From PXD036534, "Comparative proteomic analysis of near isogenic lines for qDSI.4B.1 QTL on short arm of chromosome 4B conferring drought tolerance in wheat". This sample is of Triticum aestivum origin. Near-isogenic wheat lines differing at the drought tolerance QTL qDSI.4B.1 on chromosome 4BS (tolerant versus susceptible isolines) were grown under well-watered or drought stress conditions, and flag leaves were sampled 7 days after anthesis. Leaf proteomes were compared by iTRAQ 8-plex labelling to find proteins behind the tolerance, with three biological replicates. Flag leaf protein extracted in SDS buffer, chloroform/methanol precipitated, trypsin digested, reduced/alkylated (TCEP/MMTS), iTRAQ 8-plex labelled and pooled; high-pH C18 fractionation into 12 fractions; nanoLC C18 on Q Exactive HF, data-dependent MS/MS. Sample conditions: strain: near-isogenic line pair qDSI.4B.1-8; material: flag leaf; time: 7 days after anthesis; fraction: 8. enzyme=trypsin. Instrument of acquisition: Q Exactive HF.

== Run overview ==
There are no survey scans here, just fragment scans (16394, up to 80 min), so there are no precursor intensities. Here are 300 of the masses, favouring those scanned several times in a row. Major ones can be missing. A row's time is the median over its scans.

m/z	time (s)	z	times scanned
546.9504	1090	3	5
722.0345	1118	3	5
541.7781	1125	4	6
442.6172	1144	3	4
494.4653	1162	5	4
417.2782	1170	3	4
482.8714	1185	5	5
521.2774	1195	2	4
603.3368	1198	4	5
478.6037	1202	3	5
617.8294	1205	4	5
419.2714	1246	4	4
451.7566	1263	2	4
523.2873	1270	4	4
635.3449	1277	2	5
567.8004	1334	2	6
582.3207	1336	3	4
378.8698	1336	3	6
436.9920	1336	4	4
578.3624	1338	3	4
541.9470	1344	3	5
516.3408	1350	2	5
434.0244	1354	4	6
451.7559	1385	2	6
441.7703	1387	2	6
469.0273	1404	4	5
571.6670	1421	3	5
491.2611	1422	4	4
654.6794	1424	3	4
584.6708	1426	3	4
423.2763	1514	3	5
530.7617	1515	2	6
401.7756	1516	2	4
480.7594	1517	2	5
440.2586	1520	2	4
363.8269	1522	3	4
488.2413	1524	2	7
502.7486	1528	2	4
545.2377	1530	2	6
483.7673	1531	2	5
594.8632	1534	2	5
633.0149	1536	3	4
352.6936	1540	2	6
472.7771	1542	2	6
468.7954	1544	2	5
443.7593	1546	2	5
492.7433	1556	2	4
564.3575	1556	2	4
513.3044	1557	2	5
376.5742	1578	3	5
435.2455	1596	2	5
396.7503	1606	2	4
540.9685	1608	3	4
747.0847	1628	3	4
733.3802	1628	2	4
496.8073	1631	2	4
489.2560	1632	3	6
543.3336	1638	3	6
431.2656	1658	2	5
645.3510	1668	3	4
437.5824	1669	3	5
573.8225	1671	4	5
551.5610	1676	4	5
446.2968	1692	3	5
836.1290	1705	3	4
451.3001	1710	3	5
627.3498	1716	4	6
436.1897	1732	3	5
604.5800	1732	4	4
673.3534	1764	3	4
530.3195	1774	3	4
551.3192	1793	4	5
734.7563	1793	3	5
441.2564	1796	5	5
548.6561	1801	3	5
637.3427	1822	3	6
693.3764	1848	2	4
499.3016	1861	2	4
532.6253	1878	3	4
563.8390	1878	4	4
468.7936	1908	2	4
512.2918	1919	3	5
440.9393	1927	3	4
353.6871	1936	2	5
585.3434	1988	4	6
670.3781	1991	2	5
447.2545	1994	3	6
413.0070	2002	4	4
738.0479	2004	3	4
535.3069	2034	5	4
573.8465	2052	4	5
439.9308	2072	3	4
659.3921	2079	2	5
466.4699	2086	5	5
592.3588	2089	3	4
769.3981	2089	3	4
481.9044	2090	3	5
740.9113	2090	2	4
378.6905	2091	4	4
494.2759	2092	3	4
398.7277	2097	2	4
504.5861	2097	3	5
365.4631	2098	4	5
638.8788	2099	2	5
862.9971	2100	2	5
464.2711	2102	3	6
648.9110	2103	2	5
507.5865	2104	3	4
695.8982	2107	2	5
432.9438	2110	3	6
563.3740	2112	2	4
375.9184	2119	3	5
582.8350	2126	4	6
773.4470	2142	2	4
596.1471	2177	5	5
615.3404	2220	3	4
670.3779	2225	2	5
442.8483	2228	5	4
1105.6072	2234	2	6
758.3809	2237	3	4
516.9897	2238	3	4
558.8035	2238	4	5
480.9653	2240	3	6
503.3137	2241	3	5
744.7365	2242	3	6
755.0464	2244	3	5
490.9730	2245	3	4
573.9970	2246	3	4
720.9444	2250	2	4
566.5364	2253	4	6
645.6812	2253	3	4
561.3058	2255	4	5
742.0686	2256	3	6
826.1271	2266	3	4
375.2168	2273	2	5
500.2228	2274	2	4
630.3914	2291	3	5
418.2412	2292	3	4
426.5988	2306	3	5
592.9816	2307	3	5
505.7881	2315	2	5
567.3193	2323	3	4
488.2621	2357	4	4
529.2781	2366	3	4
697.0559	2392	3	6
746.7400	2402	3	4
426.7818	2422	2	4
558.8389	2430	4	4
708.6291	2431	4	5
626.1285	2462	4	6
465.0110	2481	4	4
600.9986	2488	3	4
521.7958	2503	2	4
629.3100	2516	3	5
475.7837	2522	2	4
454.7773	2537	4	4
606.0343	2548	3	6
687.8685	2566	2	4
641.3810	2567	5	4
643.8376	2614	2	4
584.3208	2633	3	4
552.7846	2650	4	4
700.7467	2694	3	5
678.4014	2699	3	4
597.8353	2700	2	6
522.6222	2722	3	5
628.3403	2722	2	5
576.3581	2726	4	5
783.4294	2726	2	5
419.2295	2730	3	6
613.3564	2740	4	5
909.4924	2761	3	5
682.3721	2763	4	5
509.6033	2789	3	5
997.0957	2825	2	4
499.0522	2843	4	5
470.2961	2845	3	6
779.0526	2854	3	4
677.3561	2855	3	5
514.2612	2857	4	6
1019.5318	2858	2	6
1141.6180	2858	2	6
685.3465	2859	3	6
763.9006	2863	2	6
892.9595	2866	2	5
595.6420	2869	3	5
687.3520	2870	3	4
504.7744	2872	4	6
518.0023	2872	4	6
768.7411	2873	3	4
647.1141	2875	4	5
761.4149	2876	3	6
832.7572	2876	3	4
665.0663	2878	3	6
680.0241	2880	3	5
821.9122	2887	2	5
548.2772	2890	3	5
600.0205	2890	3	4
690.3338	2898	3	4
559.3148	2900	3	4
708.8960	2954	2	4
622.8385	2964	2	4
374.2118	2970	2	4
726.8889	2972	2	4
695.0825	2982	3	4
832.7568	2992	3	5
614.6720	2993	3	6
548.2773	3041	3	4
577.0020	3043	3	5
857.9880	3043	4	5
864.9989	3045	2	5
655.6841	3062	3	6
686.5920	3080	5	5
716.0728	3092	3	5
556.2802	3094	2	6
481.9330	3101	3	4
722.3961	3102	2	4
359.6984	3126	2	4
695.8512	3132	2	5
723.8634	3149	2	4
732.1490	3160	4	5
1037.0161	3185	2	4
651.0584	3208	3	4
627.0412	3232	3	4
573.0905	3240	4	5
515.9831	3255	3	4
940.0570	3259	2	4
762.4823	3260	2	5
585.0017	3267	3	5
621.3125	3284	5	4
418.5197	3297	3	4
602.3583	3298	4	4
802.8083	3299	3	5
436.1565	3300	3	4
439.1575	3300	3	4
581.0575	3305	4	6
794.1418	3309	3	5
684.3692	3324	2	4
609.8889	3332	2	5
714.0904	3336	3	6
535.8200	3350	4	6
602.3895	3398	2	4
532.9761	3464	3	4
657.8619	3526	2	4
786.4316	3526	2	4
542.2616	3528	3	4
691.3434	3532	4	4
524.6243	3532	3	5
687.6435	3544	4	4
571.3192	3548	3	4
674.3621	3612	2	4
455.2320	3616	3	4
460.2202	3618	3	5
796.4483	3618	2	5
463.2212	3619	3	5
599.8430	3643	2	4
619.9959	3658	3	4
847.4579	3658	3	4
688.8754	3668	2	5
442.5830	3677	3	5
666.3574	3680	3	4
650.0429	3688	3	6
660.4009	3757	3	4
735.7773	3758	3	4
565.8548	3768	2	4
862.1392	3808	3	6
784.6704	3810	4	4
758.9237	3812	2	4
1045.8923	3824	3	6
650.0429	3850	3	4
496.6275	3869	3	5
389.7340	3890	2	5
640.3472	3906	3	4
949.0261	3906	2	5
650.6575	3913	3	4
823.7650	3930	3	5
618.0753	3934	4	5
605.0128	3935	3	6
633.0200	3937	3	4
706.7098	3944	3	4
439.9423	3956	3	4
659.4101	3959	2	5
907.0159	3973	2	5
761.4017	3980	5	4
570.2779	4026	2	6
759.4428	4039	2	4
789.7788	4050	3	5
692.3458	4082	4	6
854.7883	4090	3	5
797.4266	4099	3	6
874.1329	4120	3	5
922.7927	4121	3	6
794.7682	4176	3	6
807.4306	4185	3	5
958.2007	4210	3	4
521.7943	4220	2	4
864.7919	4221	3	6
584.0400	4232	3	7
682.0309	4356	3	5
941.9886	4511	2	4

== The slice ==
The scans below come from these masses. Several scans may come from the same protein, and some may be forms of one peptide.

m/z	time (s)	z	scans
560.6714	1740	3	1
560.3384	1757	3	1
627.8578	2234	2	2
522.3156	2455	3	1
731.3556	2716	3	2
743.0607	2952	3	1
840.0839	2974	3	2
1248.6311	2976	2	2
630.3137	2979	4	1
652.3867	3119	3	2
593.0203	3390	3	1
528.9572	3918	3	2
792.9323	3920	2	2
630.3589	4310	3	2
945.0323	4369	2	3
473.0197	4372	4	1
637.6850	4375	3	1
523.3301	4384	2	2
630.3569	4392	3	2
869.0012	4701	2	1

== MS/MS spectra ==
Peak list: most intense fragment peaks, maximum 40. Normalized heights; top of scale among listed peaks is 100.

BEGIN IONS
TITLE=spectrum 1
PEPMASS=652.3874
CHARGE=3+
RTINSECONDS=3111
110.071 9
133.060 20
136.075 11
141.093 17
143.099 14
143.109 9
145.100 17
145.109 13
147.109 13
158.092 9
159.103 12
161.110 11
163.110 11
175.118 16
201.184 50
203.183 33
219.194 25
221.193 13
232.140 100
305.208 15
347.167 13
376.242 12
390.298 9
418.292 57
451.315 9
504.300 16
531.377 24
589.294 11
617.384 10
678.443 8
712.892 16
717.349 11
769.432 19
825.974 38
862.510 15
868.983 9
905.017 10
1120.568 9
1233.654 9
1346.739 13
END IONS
Peak annotations: y1 +R (175.118) | y2 +G (232.140) | y3 +D (347.167) | y5 +LE (589.294) | y6 +Q (717.349) | y10^2 (712.892) | y11^2 +I (769.432) | b1 +[iTRAQ8plex]-L (418.292) | b2 +I (531.377) | b3 +F (678.443) | b10^2 (862.510) | y1-NH3 (158.092) | a1 (390.298)
What it could be:
1. [iTRAQ8plex]-LIFAGK[iTRAQ8plex]QLEDGR (0.99)

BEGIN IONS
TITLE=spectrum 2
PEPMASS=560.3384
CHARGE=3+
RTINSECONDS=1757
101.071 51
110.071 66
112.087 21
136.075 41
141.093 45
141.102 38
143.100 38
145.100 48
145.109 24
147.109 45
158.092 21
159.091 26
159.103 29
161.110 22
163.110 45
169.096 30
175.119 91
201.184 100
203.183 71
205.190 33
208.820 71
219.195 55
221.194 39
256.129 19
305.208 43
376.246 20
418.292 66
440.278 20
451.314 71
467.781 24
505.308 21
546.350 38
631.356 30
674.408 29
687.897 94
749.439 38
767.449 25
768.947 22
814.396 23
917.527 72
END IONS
Peak annotations: y1 +R (175.119) | y8^2 (467.781) | y11^2 +QQA (631.356) | b1 +[iTRAQ8plex]-L (418.292) | b2 +Q (546.350) | b3 +Q (674.408) | y1-NH3 (158.092) | y6-NH3 (749.439) | y8-NH3 (917.527) | imm. Q (101.071) | imm. R-NH3 (112.087) | intact tag (305.208)
What it could be:
1. [iTRAQ8plex]-LQQAPAPLRQPR (0.85)

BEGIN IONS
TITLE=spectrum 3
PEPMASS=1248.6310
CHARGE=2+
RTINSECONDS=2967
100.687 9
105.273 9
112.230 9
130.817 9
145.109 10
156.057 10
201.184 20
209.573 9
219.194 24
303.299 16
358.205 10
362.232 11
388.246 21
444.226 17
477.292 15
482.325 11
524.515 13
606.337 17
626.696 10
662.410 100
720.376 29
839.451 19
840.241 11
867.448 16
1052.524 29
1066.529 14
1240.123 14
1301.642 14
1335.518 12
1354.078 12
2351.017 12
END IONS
Peak annotations: y4 (662.410) | b2 +[iTRAQ8plex]-TA (477.292) | b3 +E (606.337) | b4 +N (720.376) | b5 +F (867.448) | b7 +AN (1052.524) | a5 (839.451) | parent-NH3^2 (1240.123)
What it could be:
1. [iTRAQ8plex]-TAENFANFTGEQGYPGGK[iTRAQ8plex] (0.90)

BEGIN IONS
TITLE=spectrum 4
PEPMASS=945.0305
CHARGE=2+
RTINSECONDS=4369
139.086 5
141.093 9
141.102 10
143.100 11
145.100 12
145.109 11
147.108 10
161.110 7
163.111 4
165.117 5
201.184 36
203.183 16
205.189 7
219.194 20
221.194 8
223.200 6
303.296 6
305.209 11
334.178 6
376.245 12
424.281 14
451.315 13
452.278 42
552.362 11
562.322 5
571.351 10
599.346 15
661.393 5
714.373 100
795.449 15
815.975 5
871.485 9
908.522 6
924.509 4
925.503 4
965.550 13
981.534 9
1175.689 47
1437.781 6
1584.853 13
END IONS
Peak annotations: y1 +K[iTRAQ8plex] (451.315) | y2 +T (552.362) | y5 +GGE (795.449) | y6 +L (908.522) | y7 +G (965.550) | y9 +PL (1175.689) | y11 +FD (1437.781) | b1 +[iTRAQ8plex]-F (452.278) | b2 +F (599.346) | b3 +D (714.373) | b5 +PL (924.509) | b6 +G (981.534) | a1 (424.281) | a2 (571.351) | intact tag (305.209)
What it could be:
1. [iTRAQ8plex]-FFDPLGLGGETK[iTRAQ8plex] (0.99)

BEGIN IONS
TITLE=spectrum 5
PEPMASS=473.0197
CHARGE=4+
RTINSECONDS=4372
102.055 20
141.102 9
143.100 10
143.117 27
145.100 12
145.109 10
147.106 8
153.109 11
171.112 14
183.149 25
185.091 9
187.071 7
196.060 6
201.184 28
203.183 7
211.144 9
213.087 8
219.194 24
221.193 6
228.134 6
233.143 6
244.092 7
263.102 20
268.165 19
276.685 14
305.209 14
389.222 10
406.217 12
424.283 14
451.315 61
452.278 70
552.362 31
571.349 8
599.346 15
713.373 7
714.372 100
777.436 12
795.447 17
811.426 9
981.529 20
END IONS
The same neutral mass as scan 4, in a different charge state and at about the same time. The peaks in common include scan 4's b1, b2, b3, b6, y1, y2 and y5.
Peak annotations: y1 +K[iTRAQ8plex] (451.315) | y2 +T (552.362) | y2^2 (276.685) | y5 +GGE (795.447) | b1 +[iTRAQ8plex]-F (452.278) | b2 +F (599.346) | b3 +D (714.372) | b4 +P (811.426) | b6 +LG (981.529) | y5-H2O (777.436) | y5-H2O^2 (389.222) | a1 (424.283) | a2 (571.349) | internal-LG-CO (143.117) | internal-LG (171.112) | internal-PL-CO (183.149) | internal-DP-CO (185.091) | internal-GE (187.071) | internal-PL (211.144) | internal-DP (213.087) | internal-GLG (228.134) | internal-GGE (244.092) | internal-FD (263.102) | internal-PLG (268.165) | imm. E (102.055) | intact tag (305.209)
What it could be:
1. [iTRAQ8plex]-FFDPLGLGGETK[iTRAQ8plex] (0.99)

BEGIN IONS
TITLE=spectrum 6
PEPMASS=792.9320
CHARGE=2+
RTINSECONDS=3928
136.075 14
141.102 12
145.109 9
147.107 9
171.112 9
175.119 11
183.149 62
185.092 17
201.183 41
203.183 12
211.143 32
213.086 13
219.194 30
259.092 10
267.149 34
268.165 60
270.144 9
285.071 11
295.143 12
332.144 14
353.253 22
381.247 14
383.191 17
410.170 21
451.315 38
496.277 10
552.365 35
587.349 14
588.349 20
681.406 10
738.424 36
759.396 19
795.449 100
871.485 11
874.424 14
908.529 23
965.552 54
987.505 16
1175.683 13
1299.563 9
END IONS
Against scan 4, the neutral mass is about 304.20 Da lighter. The peaks in common include that scan's y1, y2, y5, y6, y7 and y9. Moved by the same mass: scan 4's b2 to 295.143, b3 to 410.170.
Peak annotations: y1 +K[iTRAQ8plex] (451.315) | y2 +T (552.365) | y3 +E (681.406) | y4 +G (738.424) | y5 +G (795.449) | y6 +L (908.529) | y7 +G (965.552) | y9 +PL (1175.683) | y9^2 (588.349) | b2 +FF (295.143) | b3 +D (410.170) | a2 (267.149) | internal-LG (171.112) | internal-PL-CO (183.149) | internal-DP-CO (185.092) | internal-PL (211.143) | internal-DP (213.086) | internal-PLG (268.165) | internal-PLGL (381.247) | internal-DPLG (383.191)
What it could be:
1. FFDPLGLGGETK[iTRAQ8plex] (0.99)

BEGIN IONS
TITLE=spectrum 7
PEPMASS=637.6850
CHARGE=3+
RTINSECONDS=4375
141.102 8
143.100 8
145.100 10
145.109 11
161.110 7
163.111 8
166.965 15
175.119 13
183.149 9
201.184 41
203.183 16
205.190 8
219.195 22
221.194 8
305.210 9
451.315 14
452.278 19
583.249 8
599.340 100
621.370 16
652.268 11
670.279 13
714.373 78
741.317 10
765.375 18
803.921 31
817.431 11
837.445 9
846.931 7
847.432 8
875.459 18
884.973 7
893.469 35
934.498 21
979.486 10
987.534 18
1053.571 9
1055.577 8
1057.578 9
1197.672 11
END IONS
Relative to scan 5, this peptide measures about 21.98 Da heavier. Recurring here: scan 5's b1, b2, b3 and y1. Shifted by that mass: scan 5's y5 to 817.431.
Peak annotations: y1 +K[iTRAQ8plex] (451.315) | y5 (817.431) | y7 +GL (987.534) | y9 +PL (1197.672) | b1 +[iTRAQ8plex]-F (452.278) | b2 +F (599.340) | b3 +D (714.373) | intact tag (305.210)
What it could be:
1. [iTRAQ8plex]-FFDPLGLGGETK[iTRAQ8plex] with a sodium ion in place of a proton (+21.982 Da); the site is not settled (0.90)

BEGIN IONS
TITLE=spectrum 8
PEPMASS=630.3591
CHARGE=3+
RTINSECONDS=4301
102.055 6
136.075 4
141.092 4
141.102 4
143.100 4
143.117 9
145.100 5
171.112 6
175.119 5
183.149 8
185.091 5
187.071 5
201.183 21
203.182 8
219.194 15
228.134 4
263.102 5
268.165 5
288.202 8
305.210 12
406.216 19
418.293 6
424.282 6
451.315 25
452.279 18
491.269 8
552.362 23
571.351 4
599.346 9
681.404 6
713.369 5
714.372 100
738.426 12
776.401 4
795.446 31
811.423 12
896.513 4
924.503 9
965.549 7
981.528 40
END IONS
The same neutral mass as scan 5, at another charge. Recurring here: scan 5's b1, b2, b3, b4, b6, y1, y2 and y5.
Peak annotations: y1 +K[iTRAQ8plex] (451.315) | y2 +T (552.362) | y3 +E (681.404) | y4 +G (738.426) | y5 +G (795.446) | y7 +GL (965.549) | b1 +[iTRAQ8plex]-F (452.279) | b2 +F (599.346) | b3 +D (714.372) | b4 +P (811.423) | b5 +L (924.503) | b6 +G (981.528) | a1 (424.282) | a2 (571.351) | a5 (896.513) | internal-LG-CO (143.117) | internal-LG (171.112) | internal-GE (187.071) | internal-GLG (228.134) | internal-FD (263.102) | internal-PLG (268.165) | imm. E (102.055) | intact tag (305.210)
What it could be:
1. [iTRAQ8plex]-FFDPLGLGGETK[iTRAQ8plex] (0.99)

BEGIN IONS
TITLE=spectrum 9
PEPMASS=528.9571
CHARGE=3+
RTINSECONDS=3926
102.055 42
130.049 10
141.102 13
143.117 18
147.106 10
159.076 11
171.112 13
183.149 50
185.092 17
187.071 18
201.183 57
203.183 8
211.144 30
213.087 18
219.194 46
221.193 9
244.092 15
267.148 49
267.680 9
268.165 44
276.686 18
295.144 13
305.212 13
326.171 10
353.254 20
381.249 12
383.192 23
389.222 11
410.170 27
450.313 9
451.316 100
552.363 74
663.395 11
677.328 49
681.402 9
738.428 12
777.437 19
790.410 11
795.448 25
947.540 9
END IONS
Same neutral mass as scan 6, in a different charge state and at about the same time. Recurring here: scan 6's b2, b3, y1, y2, y3, y4 and y5.
Peak annotations: y1 +K[iTRAQ8plex] (451.316) | y2 +T (552.363) | y2^2 (276.686) | y3 +E (681.402) | y4 +G (738.428) | y5 +G (795.448) | b2 +FF (295.144) | b3 +D (410.170) | b6 +PLG (677.328) | b7 +L (790.410) | y2-H2O^2 (267.680) | y3-H2O (663.395) | y5-H2O (777.437) | y5-H2O^2 (389.222) | y7-H2O (947.540) | a2 (267.148) | internal-LG-CO (143.117) | internal-GE-CO (159.076) | internal-LG (171.112) | internal-PL-CO (183.149) | internal-DP-CO (185.092) | internal-GE (187.071) | internal-PL (211.144) | internal-DP (213.087) | internal-GGE (244.092) | internal-PLG (268.165) | internal-DPL (326.171) | internal-PLGL (381.249) | internal-DPLG (383.192) | imm. E (102.055) | intact tag (305.212)
What it could be:
1. FFDPLGLGGETK[iTRAQ8plex] (0.99)

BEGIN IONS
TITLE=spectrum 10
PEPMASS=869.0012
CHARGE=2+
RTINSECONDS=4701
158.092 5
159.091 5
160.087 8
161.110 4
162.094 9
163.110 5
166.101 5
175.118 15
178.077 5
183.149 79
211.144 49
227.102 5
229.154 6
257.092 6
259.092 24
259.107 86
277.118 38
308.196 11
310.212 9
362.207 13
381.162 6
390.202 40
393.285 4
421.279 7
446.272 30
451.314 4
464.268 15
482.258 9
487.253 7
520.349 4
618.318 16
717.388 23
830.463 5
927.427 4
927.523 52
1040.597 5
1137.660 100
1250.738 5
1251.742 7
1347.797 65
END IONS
Peak annotations: y1 +R (175.118) | y4 +IAS (446.272) | y6 +GD (618.318) | y7 +V (717.388) | y9 +PI (927.523) | y9^2 (464.268) | y11 +PL (1137.660) | y12 +I (1250.738) | y13 +P (1347.797) | b2 +[Acetyl]-SF (277.118) | b3 +L (390.202) | b4 +P (487.253) | y1-NH3 (158.092) | b2-H2O (259.107) | a3 (362.207) | internal-LP-CO (183.149) | internal-LP (211.144) | internal-PIP (308.196) | internal-PIV (310.212) | internal-LPIP (421.279) | internal-PIVGD (482.258) | internal-PLPIV (520.349) | y12 isotope (1251.742)
What it could be:
1. [Acetyl]-SFLPIPLPIVGDIASR (0.99)

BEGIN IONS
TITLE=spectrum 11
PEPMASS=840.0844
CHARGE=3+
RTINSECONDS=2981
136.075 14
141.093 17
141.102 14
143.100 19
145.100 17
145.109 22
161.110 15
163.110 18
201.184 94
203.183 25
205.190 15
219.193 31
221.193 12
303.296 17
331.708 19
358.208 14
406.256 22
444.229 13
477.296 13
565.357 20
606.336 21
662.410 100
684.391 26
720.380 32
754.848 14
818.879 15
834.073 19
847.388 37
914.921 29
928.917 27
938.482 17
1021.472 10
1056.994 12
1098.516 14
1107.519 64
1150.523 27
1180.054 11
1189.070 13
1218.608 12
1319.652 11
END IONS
Relative to scan 3, the neutral mass is about 21.98 Da heavier. Shared peaks include scan 3's b2, b3, b4 and y4.
Peak annotations: y3 +GGK[iTRAQ8plex] (565.357) | y4 +P (662.410) | y4^2 (331.708) | y9 (1218.608) | y10 +T (1319.652) | y16^2 (1021.472) | y17^2 +A (1056.994) | b1 +[iTRAQ8plex]-T (406.256) | b2 +A (477.296) | b3 +E (606.336) | b4 +N (720.380) | b6 +FA (938.482) | parent-H2O^3 (834.073) | imm. Y (136.075)
What it could be:
1. [iTRAQ8plex]-TAENFANFTGEQGYPGGK[iTRAQ8plex] plus a sodium ion in place of a proton (+21.982 Da), site not determined (0.90)

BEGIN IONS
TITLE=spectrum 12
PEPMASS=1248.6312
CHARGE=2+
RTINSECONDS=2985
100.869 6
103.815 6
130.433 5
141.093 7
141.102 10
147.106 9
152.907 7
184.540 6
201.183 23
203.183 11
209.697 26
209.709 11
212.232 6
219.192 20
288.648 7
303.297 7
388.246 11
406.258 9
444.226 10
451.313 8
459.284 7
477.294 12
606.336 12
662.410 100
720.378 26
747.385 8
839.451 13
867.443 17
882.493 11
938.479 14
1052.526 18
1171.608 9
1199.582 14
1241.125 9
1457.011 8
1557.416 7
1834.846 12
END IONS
The same precursor as scan 3 and at about the same time. Shared peaks include that scan's b2, b3, b4, b5, b7 and y4.
Peak annotations: y1 +K[iTRAQ8plex] (451.313) | y4 +PGG (662.410) | y6 +GY (882.493) | b1 +[iTRAQ8plex]-T (406.258) | b2 +A (477.294) | b3 +E (606.336) | b4 +N (720.378) | b5 +F (867.443) | b6 +A (938.479) | b7 +N (1052.526) | b8 +F (1199.582) | b14 (1834.846) | b2-H2O (459.284) | a5 (839.451)
What it could be:
1. [iTRAQ8plex]-TAENFANFTGEQGYPGGK[iTRAQ8plex] (0.99)

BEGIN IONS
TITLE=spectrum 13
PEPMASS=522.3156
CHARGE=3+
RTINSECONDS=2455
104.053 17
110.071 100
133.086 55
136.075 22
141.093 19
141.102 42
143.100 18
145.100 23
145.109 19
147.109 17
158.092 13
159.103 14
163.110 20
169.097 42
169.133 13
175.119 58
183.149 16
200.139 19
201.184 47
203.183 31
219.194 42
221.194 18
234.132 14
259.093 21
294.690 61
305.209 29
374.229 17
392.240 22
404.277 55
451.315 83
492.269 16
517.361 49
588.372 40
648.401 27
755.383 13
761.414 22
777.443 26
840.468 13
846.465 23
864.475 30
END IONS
Peak annotations: y1 +K[iTRAQ8plex] (451.315) | y2 +H (588.372) | y2^2 (294.690) | b1 +[iTRAQ8plex]-V (404.277) | b2 +L (517.361) | b3 +M (648.401) | b4 +E (777.443) | b5 +S (864.475) | b5-H2O (846.465) | imm. M (104.053) | imm. H (110.071) | intact tag (305.209)
What it could be:
1. [iTRAQ8plex]-VLMESIHK[iTRAQ8plex] (0.99)

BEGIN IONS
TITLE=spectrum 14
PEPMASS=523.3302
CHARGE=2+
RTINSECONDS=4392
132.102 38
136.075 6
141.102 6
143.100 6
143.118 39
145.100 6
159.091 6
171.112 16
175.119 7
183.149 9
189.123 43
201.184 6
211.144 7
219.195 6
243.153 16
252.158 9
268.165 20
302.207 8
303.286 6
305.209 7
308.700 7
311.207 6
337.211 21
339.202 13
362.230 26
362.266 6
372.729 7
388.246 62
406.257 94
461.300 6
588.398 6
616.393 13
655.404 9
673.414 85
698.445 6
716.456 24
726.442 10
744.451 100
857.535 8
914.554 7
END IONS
Peak annotations: y1 +L (132.102) | y2 +G (189.123) | y3 +L (302.207) | b1 +[iTRAQ8plex]-T (406.257) | b3 +PL (616.393) | b4 +G (673.414) | b5 +A (744.451) | b6 +L (857.535) | b7 +G (914.554) | y2-H2O (171.112) | b4-H2O (655.404) | b5-H2O (726.442) | a3 (588.398) | a5 (716.456) | internal-PL-CO (183.149) | internal-PL (211.144) | internal-PLG (268.165) | internal-PLGA (339.202) | intact tag (305.209)
What it could be:
1. [iTRAQ8plex]-TPLGALGL (0.99)

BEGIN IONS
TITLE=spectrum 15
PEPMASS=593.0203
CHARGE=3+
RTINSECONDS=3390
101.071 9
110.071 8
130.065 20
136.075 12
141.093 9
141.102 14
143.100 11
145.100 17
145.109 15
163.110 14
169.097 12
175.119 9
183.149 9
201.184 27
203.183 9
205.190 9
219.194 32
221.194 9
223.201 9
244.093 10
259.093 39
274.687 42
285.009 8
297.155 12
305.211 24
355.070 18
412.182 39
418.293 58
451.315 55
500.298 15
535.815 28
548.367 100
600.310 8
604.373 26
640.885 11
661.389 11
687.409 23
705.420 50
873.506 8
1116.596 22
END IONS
Peak annotations: y1 +K[iTRAQ8plex] (451.315) | y2 +P (548.367) | y2^2 (274.687) | b1 +[iTRAQ8plex]-I (418.293) | b2 +W (604.373) | b3 +T (705.420) | b5 +PA (873.506) | b7 +QD (1116.596) | b3-H2O (687.409) | internal-PA-CO (141.102) | internal-PA (169.097) | internal-QD (244.093) | internal-PAQ (297.155) | internal-PAQD (412.182) | imm. Q (101.071) | intact tag (305.211)
What it could be:
1. [iTRAQ8plex]-IWTPAQDLPK[iTRAQ8plex] (0.99)

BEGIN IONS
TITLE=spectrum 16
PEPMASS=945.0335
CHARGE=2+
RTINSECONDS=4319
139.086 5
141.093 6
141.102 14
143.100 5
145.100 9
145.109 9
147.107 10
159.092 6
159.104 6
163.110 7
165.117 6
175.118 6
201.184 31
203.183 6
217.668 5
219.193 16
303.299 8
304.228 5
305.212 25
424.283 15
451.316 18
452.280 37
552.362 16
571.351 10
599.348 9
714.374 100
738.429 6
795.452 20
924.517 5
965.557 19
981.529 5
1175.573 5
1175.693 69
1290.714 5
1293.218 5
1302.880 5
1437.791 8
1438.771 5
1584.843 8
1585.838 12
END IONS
Same neutral mass as scan 5, at another charge. Shared peaks include scan 5's b1, b2, b3, b6, y1, y2 and y5.
Peak annotations: y1 +K[iTRAQ8plex] (451.316) | y2 +T (552.362) | y4 +GE (738.429) | y5 +G (795.452) | y7 +GL (965.557) | y9 +PL (1175.693) | y10 +D (1290.714) | y11 +F (1437.791) | b1 +[iTRAQ8plex]-F (452.280) | b2 +F (599.348) | b3 +D (714.374) | b5 +PL (924.517) | b6 +G (981.529) | b11 (1438.771) | a1 (424.283) | a2 (571.351) | intact tag (305.212)
What it could be:
1. [iTRAQ8plex]-FFDPLGLGGETK[iTRAQ8plex] (0.99)

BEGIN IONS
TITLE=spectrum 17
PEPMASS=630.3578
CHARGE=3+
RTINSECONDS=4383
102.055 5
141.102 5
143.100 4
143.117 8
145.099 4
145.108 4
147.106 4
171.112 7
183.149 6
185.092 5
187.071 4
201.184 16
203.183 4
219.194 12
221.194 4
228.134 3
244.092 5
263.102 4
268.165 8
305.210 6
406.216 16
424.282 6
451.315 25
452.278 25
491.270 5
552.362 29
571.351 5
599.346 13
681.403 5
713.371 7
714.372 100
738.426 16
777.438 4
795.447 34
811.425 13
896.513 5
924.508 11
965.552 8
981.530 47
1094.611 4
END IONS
The same neutral mass as scan 16, at another charge. Recurring here: that scan's b3, b5, b6, y1, y2, y4, y5 and y7.
Peak annotations: y1 +K[iTRAQ8plex] (451.315) | y2 +T (552.362) | y3 +E (681.403) | y4 +G (738.426) | y5 +G (795.447) | y7 +GL (965.552) | b1 +[iTRAQ8plex]-F (452.278) | b2 +F (599.346) | b3 +D (714.372) | b4 +P (811.425) | b5 +L (924.508) | b6 +G (981.530) | b7 +L (1094.611) | y5-H2O (777.438) | a1 (424.282) | a2 (571.351) | a5 (896.513) | internal-LG-CO (143.117) | internal-LG (171.112) | internal-GE (187.071) | internal-GLG (228.134) | internal-GGE (244.092) | internal-FD (263.102) | internal-PLG (268.165) | imm. E (102.055) | intact tag (305.210)
What it could be:
1. [iTRAQ8plex]-FFDPLGLGGETK[iTRAQ8plex] (0.99)

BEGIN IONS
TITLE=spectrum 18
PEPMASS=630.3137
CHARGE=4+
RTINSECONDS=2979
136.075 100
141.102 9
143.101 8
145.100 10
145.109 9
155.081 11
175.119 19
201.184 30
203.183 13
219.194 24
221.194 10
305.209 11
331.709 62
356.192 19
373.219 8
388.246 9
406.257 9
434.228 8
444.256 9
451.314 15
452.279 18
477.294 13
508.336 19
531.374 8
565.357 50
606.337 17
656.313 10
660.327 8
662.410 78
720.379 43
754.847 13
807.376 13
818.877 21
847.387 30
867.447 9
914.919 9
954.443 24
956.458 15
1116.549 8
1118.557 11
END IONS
The same neutral mass as scan 11, in a different charge state and at about the same time. The peaks in common include that scan's b1, b2, b3, b4, y3, y4 and y4^2.
Peak annotations: y1 +K[iTRAQ8plex] (451.314) | y2 +G (508.336) | y3 +G (565.357) | y4 +P (662.410) | y4^2 (331.709) | y10^2 (660.327) | b1 +[iTRAQ8plex]-T (406.257) | b2 +A (477.294) | b3 +E (606.337) | b4 +N (720.379) | b5 +F (867.447) | internal-PG (155.081) | imm. Y (136.075) | intact tag (305.209)
What it could be:
1. [iTRAQ8plex]-TAENFANFTGEQGYPGGK[iTRAQ8plex] and a sodium ion in place of a proton (+21.982 Da), position not fixed by the fragments (0.90)

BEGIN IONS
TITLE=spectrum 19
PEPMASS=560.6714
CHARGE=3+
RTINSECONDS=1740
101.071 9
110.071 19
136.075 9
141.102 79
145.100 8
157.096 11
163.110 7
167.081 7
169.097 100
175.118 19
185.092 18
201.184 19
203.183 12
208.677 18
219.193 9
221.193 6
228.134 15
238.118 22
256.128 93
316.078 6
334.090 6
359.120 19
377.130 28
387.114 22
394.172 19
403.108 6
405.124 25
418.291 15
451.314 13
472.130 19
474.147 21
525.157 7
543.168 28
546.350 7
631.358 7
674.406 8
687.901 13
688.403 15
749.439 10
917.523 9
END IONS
Peak annotations: y1 +R (175.118) | y11^2 (631.358) | b1 +[iTRAQ8plex]-L (418.291) | b2 +Q (546.350) | b3 +Q (674.406) | y6-NH3 (749.439) | y8-NH3 (917.523) | imm. Q (101.071)
What it could be:
1. [iTRAQ8plex]-LQQAPAPLRQPR at M+1 (0.65)

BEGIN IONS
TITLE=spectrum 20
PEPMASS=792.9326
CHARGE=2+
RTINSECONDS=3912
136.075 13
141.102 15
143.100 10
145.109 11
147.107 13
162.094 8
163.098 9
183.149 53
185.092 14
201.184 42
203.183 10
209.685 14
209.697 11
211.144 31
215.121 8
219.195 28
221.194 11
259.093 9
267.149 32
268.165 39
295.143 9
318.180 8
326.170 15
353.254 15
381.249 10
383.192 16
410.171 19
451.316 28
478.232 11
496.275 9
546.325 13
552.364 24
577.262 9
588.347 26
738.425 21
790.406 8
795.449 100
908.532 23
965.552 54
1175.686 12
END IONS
Same neutral mass as scan 9, in a different charge state and at about the same time. The peaks in common include that scan's b2, b3, b7, y1, y2, y4 and y5.
Peak annotations: y1 +K[iTRAQ8plex] (451.316) | y2 +T (552.364) | y4 +GE (738.425) | y5 +G (795.449) | y6 +L (908.532) | y7 +G (965.552) | y9 +PL (1175.686) | y9^2 (588.347) | b2 +FF (295.143) | b3 +D (410.171) | b7 (790.406) | a2 (267.149) | internal-PL-CO (183.149) | internal-PL (211.144) | internal-PLG (268.165) | internal-DPL (326.170) | internal-PLGL (381.249) | internal-DPLG (383.192)
What it could be:
1. FFDPLGLGGETK[iTRAQ8plex] (0.99)

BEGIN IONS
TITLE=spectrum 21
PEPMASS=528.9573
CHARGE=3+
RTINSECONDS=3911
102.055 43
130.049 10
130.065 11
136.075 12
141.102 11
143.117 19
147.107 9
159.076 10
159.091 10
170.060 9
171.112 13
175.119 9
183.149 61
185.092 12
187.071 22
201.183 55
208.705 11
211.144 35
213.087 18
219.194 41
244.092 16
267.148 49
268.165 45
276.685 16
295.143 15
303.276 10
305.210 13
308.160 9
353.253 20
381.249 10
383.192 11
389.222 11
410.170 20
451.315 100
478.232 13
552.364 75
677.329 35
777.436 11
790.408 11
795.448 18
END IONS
The same neutral mass as scan 20, at another charge and at about the same time. Shared peaks include scan 20's b2, b3, b7, y1, y2 and y5.
Peak annotations: y1 +K[iTRAQ8plex] (451.315) | y2 +T (552.364) | y2^2 (276.685) | y5 +GGE (795.448) | b2 +FF (295.143) | b3 +D (410.170) | b6 +PLG (677.329) | b7 +L (790.408) | y5-H2O (777.436) | y5-H2O^2 (389.222) | a2 (267.148) | internal-GGE (244.092) | internal-PLG (268.165) | internal-PLGL (381.249) | internal-DPLG (383.192) | imm. E (102.055) | intact tag (305.210)
What it could be:
1. FFDPLGLGGETK[iTRAQ8plex] (0.99)

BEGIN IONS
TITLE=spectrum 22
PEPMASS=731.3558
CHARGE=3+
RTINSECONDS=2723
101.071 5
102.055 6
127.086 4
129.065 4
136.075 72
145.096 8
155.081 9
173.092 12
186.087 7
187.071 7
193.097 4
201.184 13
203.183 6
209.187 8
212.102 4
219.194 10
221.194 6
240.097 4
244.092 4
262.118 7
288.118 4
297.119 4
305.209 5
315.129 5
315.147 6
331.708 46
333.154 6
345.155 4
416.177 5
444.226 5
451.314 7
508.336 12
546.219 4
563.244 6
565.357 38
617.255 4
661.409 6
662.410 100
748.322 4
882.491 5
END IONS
Relative to scan 3, the neutral mass is about 304.20 Da lighter. Shared peaks include scan 3's y4. Moved by the same mass: scan 3's b2 to 173.092, b4 to 416.177, b5 to 563.244, b7 to 748.322.
Peak annotations: y1 +K[iTRAQ8plex] (451.314) | y2 +G (508.336) | y3 +G (565.357) | y4 +P (662.410) | y4^2 (331.708) | y6 +GY (882.491) | b2 +TA (173.092) | b4 +EN (416.177) | b5 +F (563.244) | b7 +AN (748.322) | b2-H2O (155.081) | b5-NH3 (546.219) | b6-NH3 (617.255) | a2 (145.096) | internal-AN (186.087) | internal-GE (187.071) | internal-PGG (212.102) | internal-EN (244.092) | internal-NF (262.118) | internal-TGE (288.118) | internal-AEN-H2O (297.119) | internal-AEN (315.129) | internal-NFA (333.154) | imm. Q (101.071) | imm. E (102.055) | imm. Y (136.075) | intact tag (305.209)
What it could be:
1. TAENFANFTGEQGYPGGK[iTRAQ8plex] (0.99)

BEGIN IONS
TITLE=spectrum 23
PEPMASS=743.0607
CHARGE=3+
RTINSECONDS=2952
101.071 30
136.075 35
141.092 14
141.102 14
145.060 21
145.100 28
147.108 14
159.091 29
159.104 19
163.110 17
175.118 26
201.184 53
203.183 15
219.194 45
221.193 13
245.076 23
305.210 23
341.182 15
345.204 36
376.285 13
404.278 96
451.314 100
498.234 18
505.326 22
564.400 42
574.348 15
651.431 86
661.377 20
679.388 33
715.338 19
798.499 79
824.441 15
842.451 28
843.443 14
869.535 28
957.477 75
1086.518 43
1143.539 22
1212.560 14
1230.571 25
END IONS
Peak annotations: y1 +K[iTRAQ8plex] (451.314) | y2 +L (564.400) | y3 +S (651.431) | y4 +F (798.499) | y5 +A (869.535) | b1 +[iTRAQ8plex]-V (404.278) | b2 +T (505.326) | b4 +SS (679.388) | b5 +Y (842.451) | b6 +D (957.477) | b7 +E (1086.518) | b8 +G (1143.539) | b9 +S (1230.571) | b3-H2O (574.348) | b4-H2O (661.377) | b5-H2O (824.441) | b9-H2O (1212.560) | a1 (376.285) | internal-GS (145.060) | internal-DE (245.076) | imm. Q (101.071) | imm. Y (136.075) | intact tag (305.210)
What it could be:
1. [iTRAQ8plex]-VTSSYDEGSQAFSLK[iTRAQ8plex] (0.99)

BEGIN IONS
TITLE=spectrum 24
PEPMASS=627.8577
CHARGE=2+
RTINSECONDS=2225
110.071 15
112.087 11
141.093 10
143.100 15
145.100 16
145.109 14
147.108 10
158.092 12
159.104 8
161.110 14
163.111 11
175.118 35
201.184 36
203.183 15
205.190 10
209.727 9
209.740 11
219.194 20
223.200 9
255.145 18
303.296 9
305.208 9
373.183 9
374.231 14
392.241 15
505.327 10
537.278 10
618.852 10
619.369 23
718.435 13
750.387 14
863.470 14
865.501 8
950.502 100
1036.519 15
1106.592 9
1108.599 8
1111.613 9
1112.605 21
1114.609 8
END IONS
Peak annotations: y1 +R (175.118) | y4 +FQS (537.278) | y6 +NV (750.387) | y7 +L (863.470) | b1 +[iTRAQ8plex]-S (392.241) | b2 +L (505.327) | b3 +N (619.369) | b4 +V (718.435) | b5 +F (865.501) | y1-NH3 (158.092) | y3-NH3 (373.183) | parent-H2O^2 (618.852) | imm. R-NH3 (112.087)
What it could be:
1. [iTRAQ8plex]-SLNVFQSR (0.99)

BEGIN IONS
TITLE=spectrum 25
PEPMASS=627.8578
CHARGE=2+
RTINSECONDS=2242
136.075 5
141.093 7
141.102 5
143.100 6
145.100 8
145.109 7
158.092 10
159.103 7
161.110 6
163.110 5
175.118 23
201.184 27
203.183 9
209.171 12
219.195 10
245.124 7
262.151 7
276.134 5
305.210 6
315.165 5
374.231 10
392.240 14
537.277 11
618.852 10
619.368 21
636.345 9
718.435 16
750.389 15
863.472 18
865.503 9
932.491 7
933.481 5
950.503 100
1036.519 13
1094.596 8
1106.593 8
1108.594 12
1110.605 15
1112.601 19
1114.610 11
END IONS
Same precursor as scan 24 and at about the same time. The peaks in common include scan 24's b1, b3, b4, b5, y1, y4, y6 and y7.
Peak annotations: y1 +R (175.118) | y2 +S (262.151) | y4 +FQ (537.277) | y5 +V (636.345) | y6 +N (750.389) | y7 +L (863.472) | b1 +[iTRAQ8plex]-S (392.240) | b3 +LN (619.368) | b4 +V (718.435) | b5 +F (865.503) | y1-NH3 (158.092) | y2-NH3 (245.124) | parent-H2O^2 (618.852) | intact tag (305.210)
What it could be:
1. [iTRAQ8plex]-SLNVFQSR (0.99)

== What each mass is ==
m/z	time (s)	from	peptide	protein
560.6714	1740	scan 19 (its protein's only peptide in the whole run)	[iTRAQ8plex]-LQQAPAPLRQPR at M+1 (uncertain)	DNA/RNA-binding protein Alba-like domain-containing protein (A0A3B6HVI1), if the peptide is right (rests on one peptide)
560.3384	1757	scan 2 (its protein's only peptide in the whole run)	[iTRAQ8plex]-LQQAPAPLRQPR	DNA/RNA-binding protein Alba-like domain-containing protein (A0A3B6HVI1) (rests on one peptide)
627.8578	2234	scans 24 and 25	[iTRAQ8plex]-SLNVFQSR	Puromycin-sensitive aminopeptidase (A0A3B6MNV2)
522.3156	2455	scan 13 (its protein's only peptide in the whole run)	[iTRAQ8plex]-VLMESIHK[iTRAQ8plex]	Ribosomal protein L19 (A0A3B6JI59) (rests on one peptide)
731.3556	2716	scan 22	TAENFANFTGEQGYPGGK[iTRAQ8plex]	Chlorophyll a-b binding protein, chloroplastic (W5AY52)
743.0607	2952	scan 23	[iTRAQ8plex]-VTSSYDEGSQAFSLK[iTRAQ8plex]	Puromycin-sensitive aminopeptidase (A0A3B6MNV2)
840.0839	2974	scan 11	[iTRAQ8plex]-TAENFANFTGEQGYPGGK[iTRAQ8plex] and a sodium ion in place of a proton (+21.982 Da), position not fixed by the fragments	Chlorophyll a-b binding protein, chloroplastic (W5AY52)
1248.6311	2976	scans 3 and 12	[iTRAQ8plex]-TAENFANFTGEQGYPGGK[iTRAQ8plex]	Chlorophyll a-b binding protein, chloroplastic (W5AY52)
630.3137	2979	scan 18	[iTRAQ8plex]-TAENFANFTGEQGYPGGK[iTRAQ8plex], carrying a sodium ion in place of a proton (+21.982 Da) at an undetermined site	Chlorophyll a-b binding protein, chloroplastic (W5AY52)
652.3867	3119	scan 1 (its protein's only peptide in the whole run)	[iTRAQ8plex]-LIFAGK[iTRAQ8plex]QLEDGR	Ubiquitin (P69326) (rests on one peptide)
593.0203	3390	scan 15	[iTRAQ8plex]-IWTPAQDLPK[iTRAQ8plex]	Puromycin-sensitive aminopeptidase (A0A3B6MNV2)
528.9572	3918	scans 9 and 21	FFDPLGLGGETK[iTRAQ8plex]	Chlorophyll a-b binding protein, chloroplastic (W5AY52)
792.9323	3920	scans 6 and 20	FFDPLGLGGETK[iTRAQ8plex]	Chlorophyll a-b binding protein, chloroplastic (W5AY52)
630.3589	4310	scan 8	[iTRAQ8plex]-FFDPLGLGGETK[iTRAQ8plex]	Chlorophyll a-b binding protein, chloroplastic (W5AY52)
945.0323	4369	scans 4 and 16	[iTRAQ8plex]-FFDPLGLGGETK[iTRAQ8plex]	Chlorophyll a-b binding protein, chloroplastic (W5AY52)
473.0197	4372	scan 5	[iTRAQ8plex]-FFDPLGLGGETK[iTRAQ8plex]	Chlorophyll a-b binding protein, chloroplastic (W5AY52)
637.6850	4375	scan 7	[iTRAQ8plex]-FFDPLGLGGETK[iTRAQ8plex] with a sodium ion in place of a proton (+21.982 Da) (unlocalised)	Chlorophyll a-b binding protein, chloroplastic (W5AY52)
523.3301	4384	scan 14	[iTRAQ8plex]-TPLGALGL	Chlorophyll a-b binding protein, chloroplastic (W5AY52)
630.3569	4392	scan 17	[iTRAQ8plex]-FFDPLGLGGETK[iTRAQ8plex]	Chlorophyll a-b binding protein, chloroplastic (W5AY52)
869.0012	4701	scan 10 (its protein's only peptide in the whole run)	[Acetyl]-SFLPIPLPIVGDIASR	Phospholipase A1 (A0A9R1IRG3) (rests on one peptide)

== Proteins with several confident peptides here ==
- Scans 3, 4, 5, 6, 7, 8, 9, 11, 12, 14, 16, 17, 18, 20, 21 and 22: 3 peptides of Chlorophyll a-b binding protein, chloroplastic (LOC123189406, W5AY52). These scans cover residues 178-207 and 248-255 of its 255 residues.
- Scans 15, 23, 24 and 25: 3 peptides of Puromycin-sensitive aminopeptidase (A0A3B6MNV2). These scans cover residues 317-326, 371-378 and 554-568 of its 988 residues.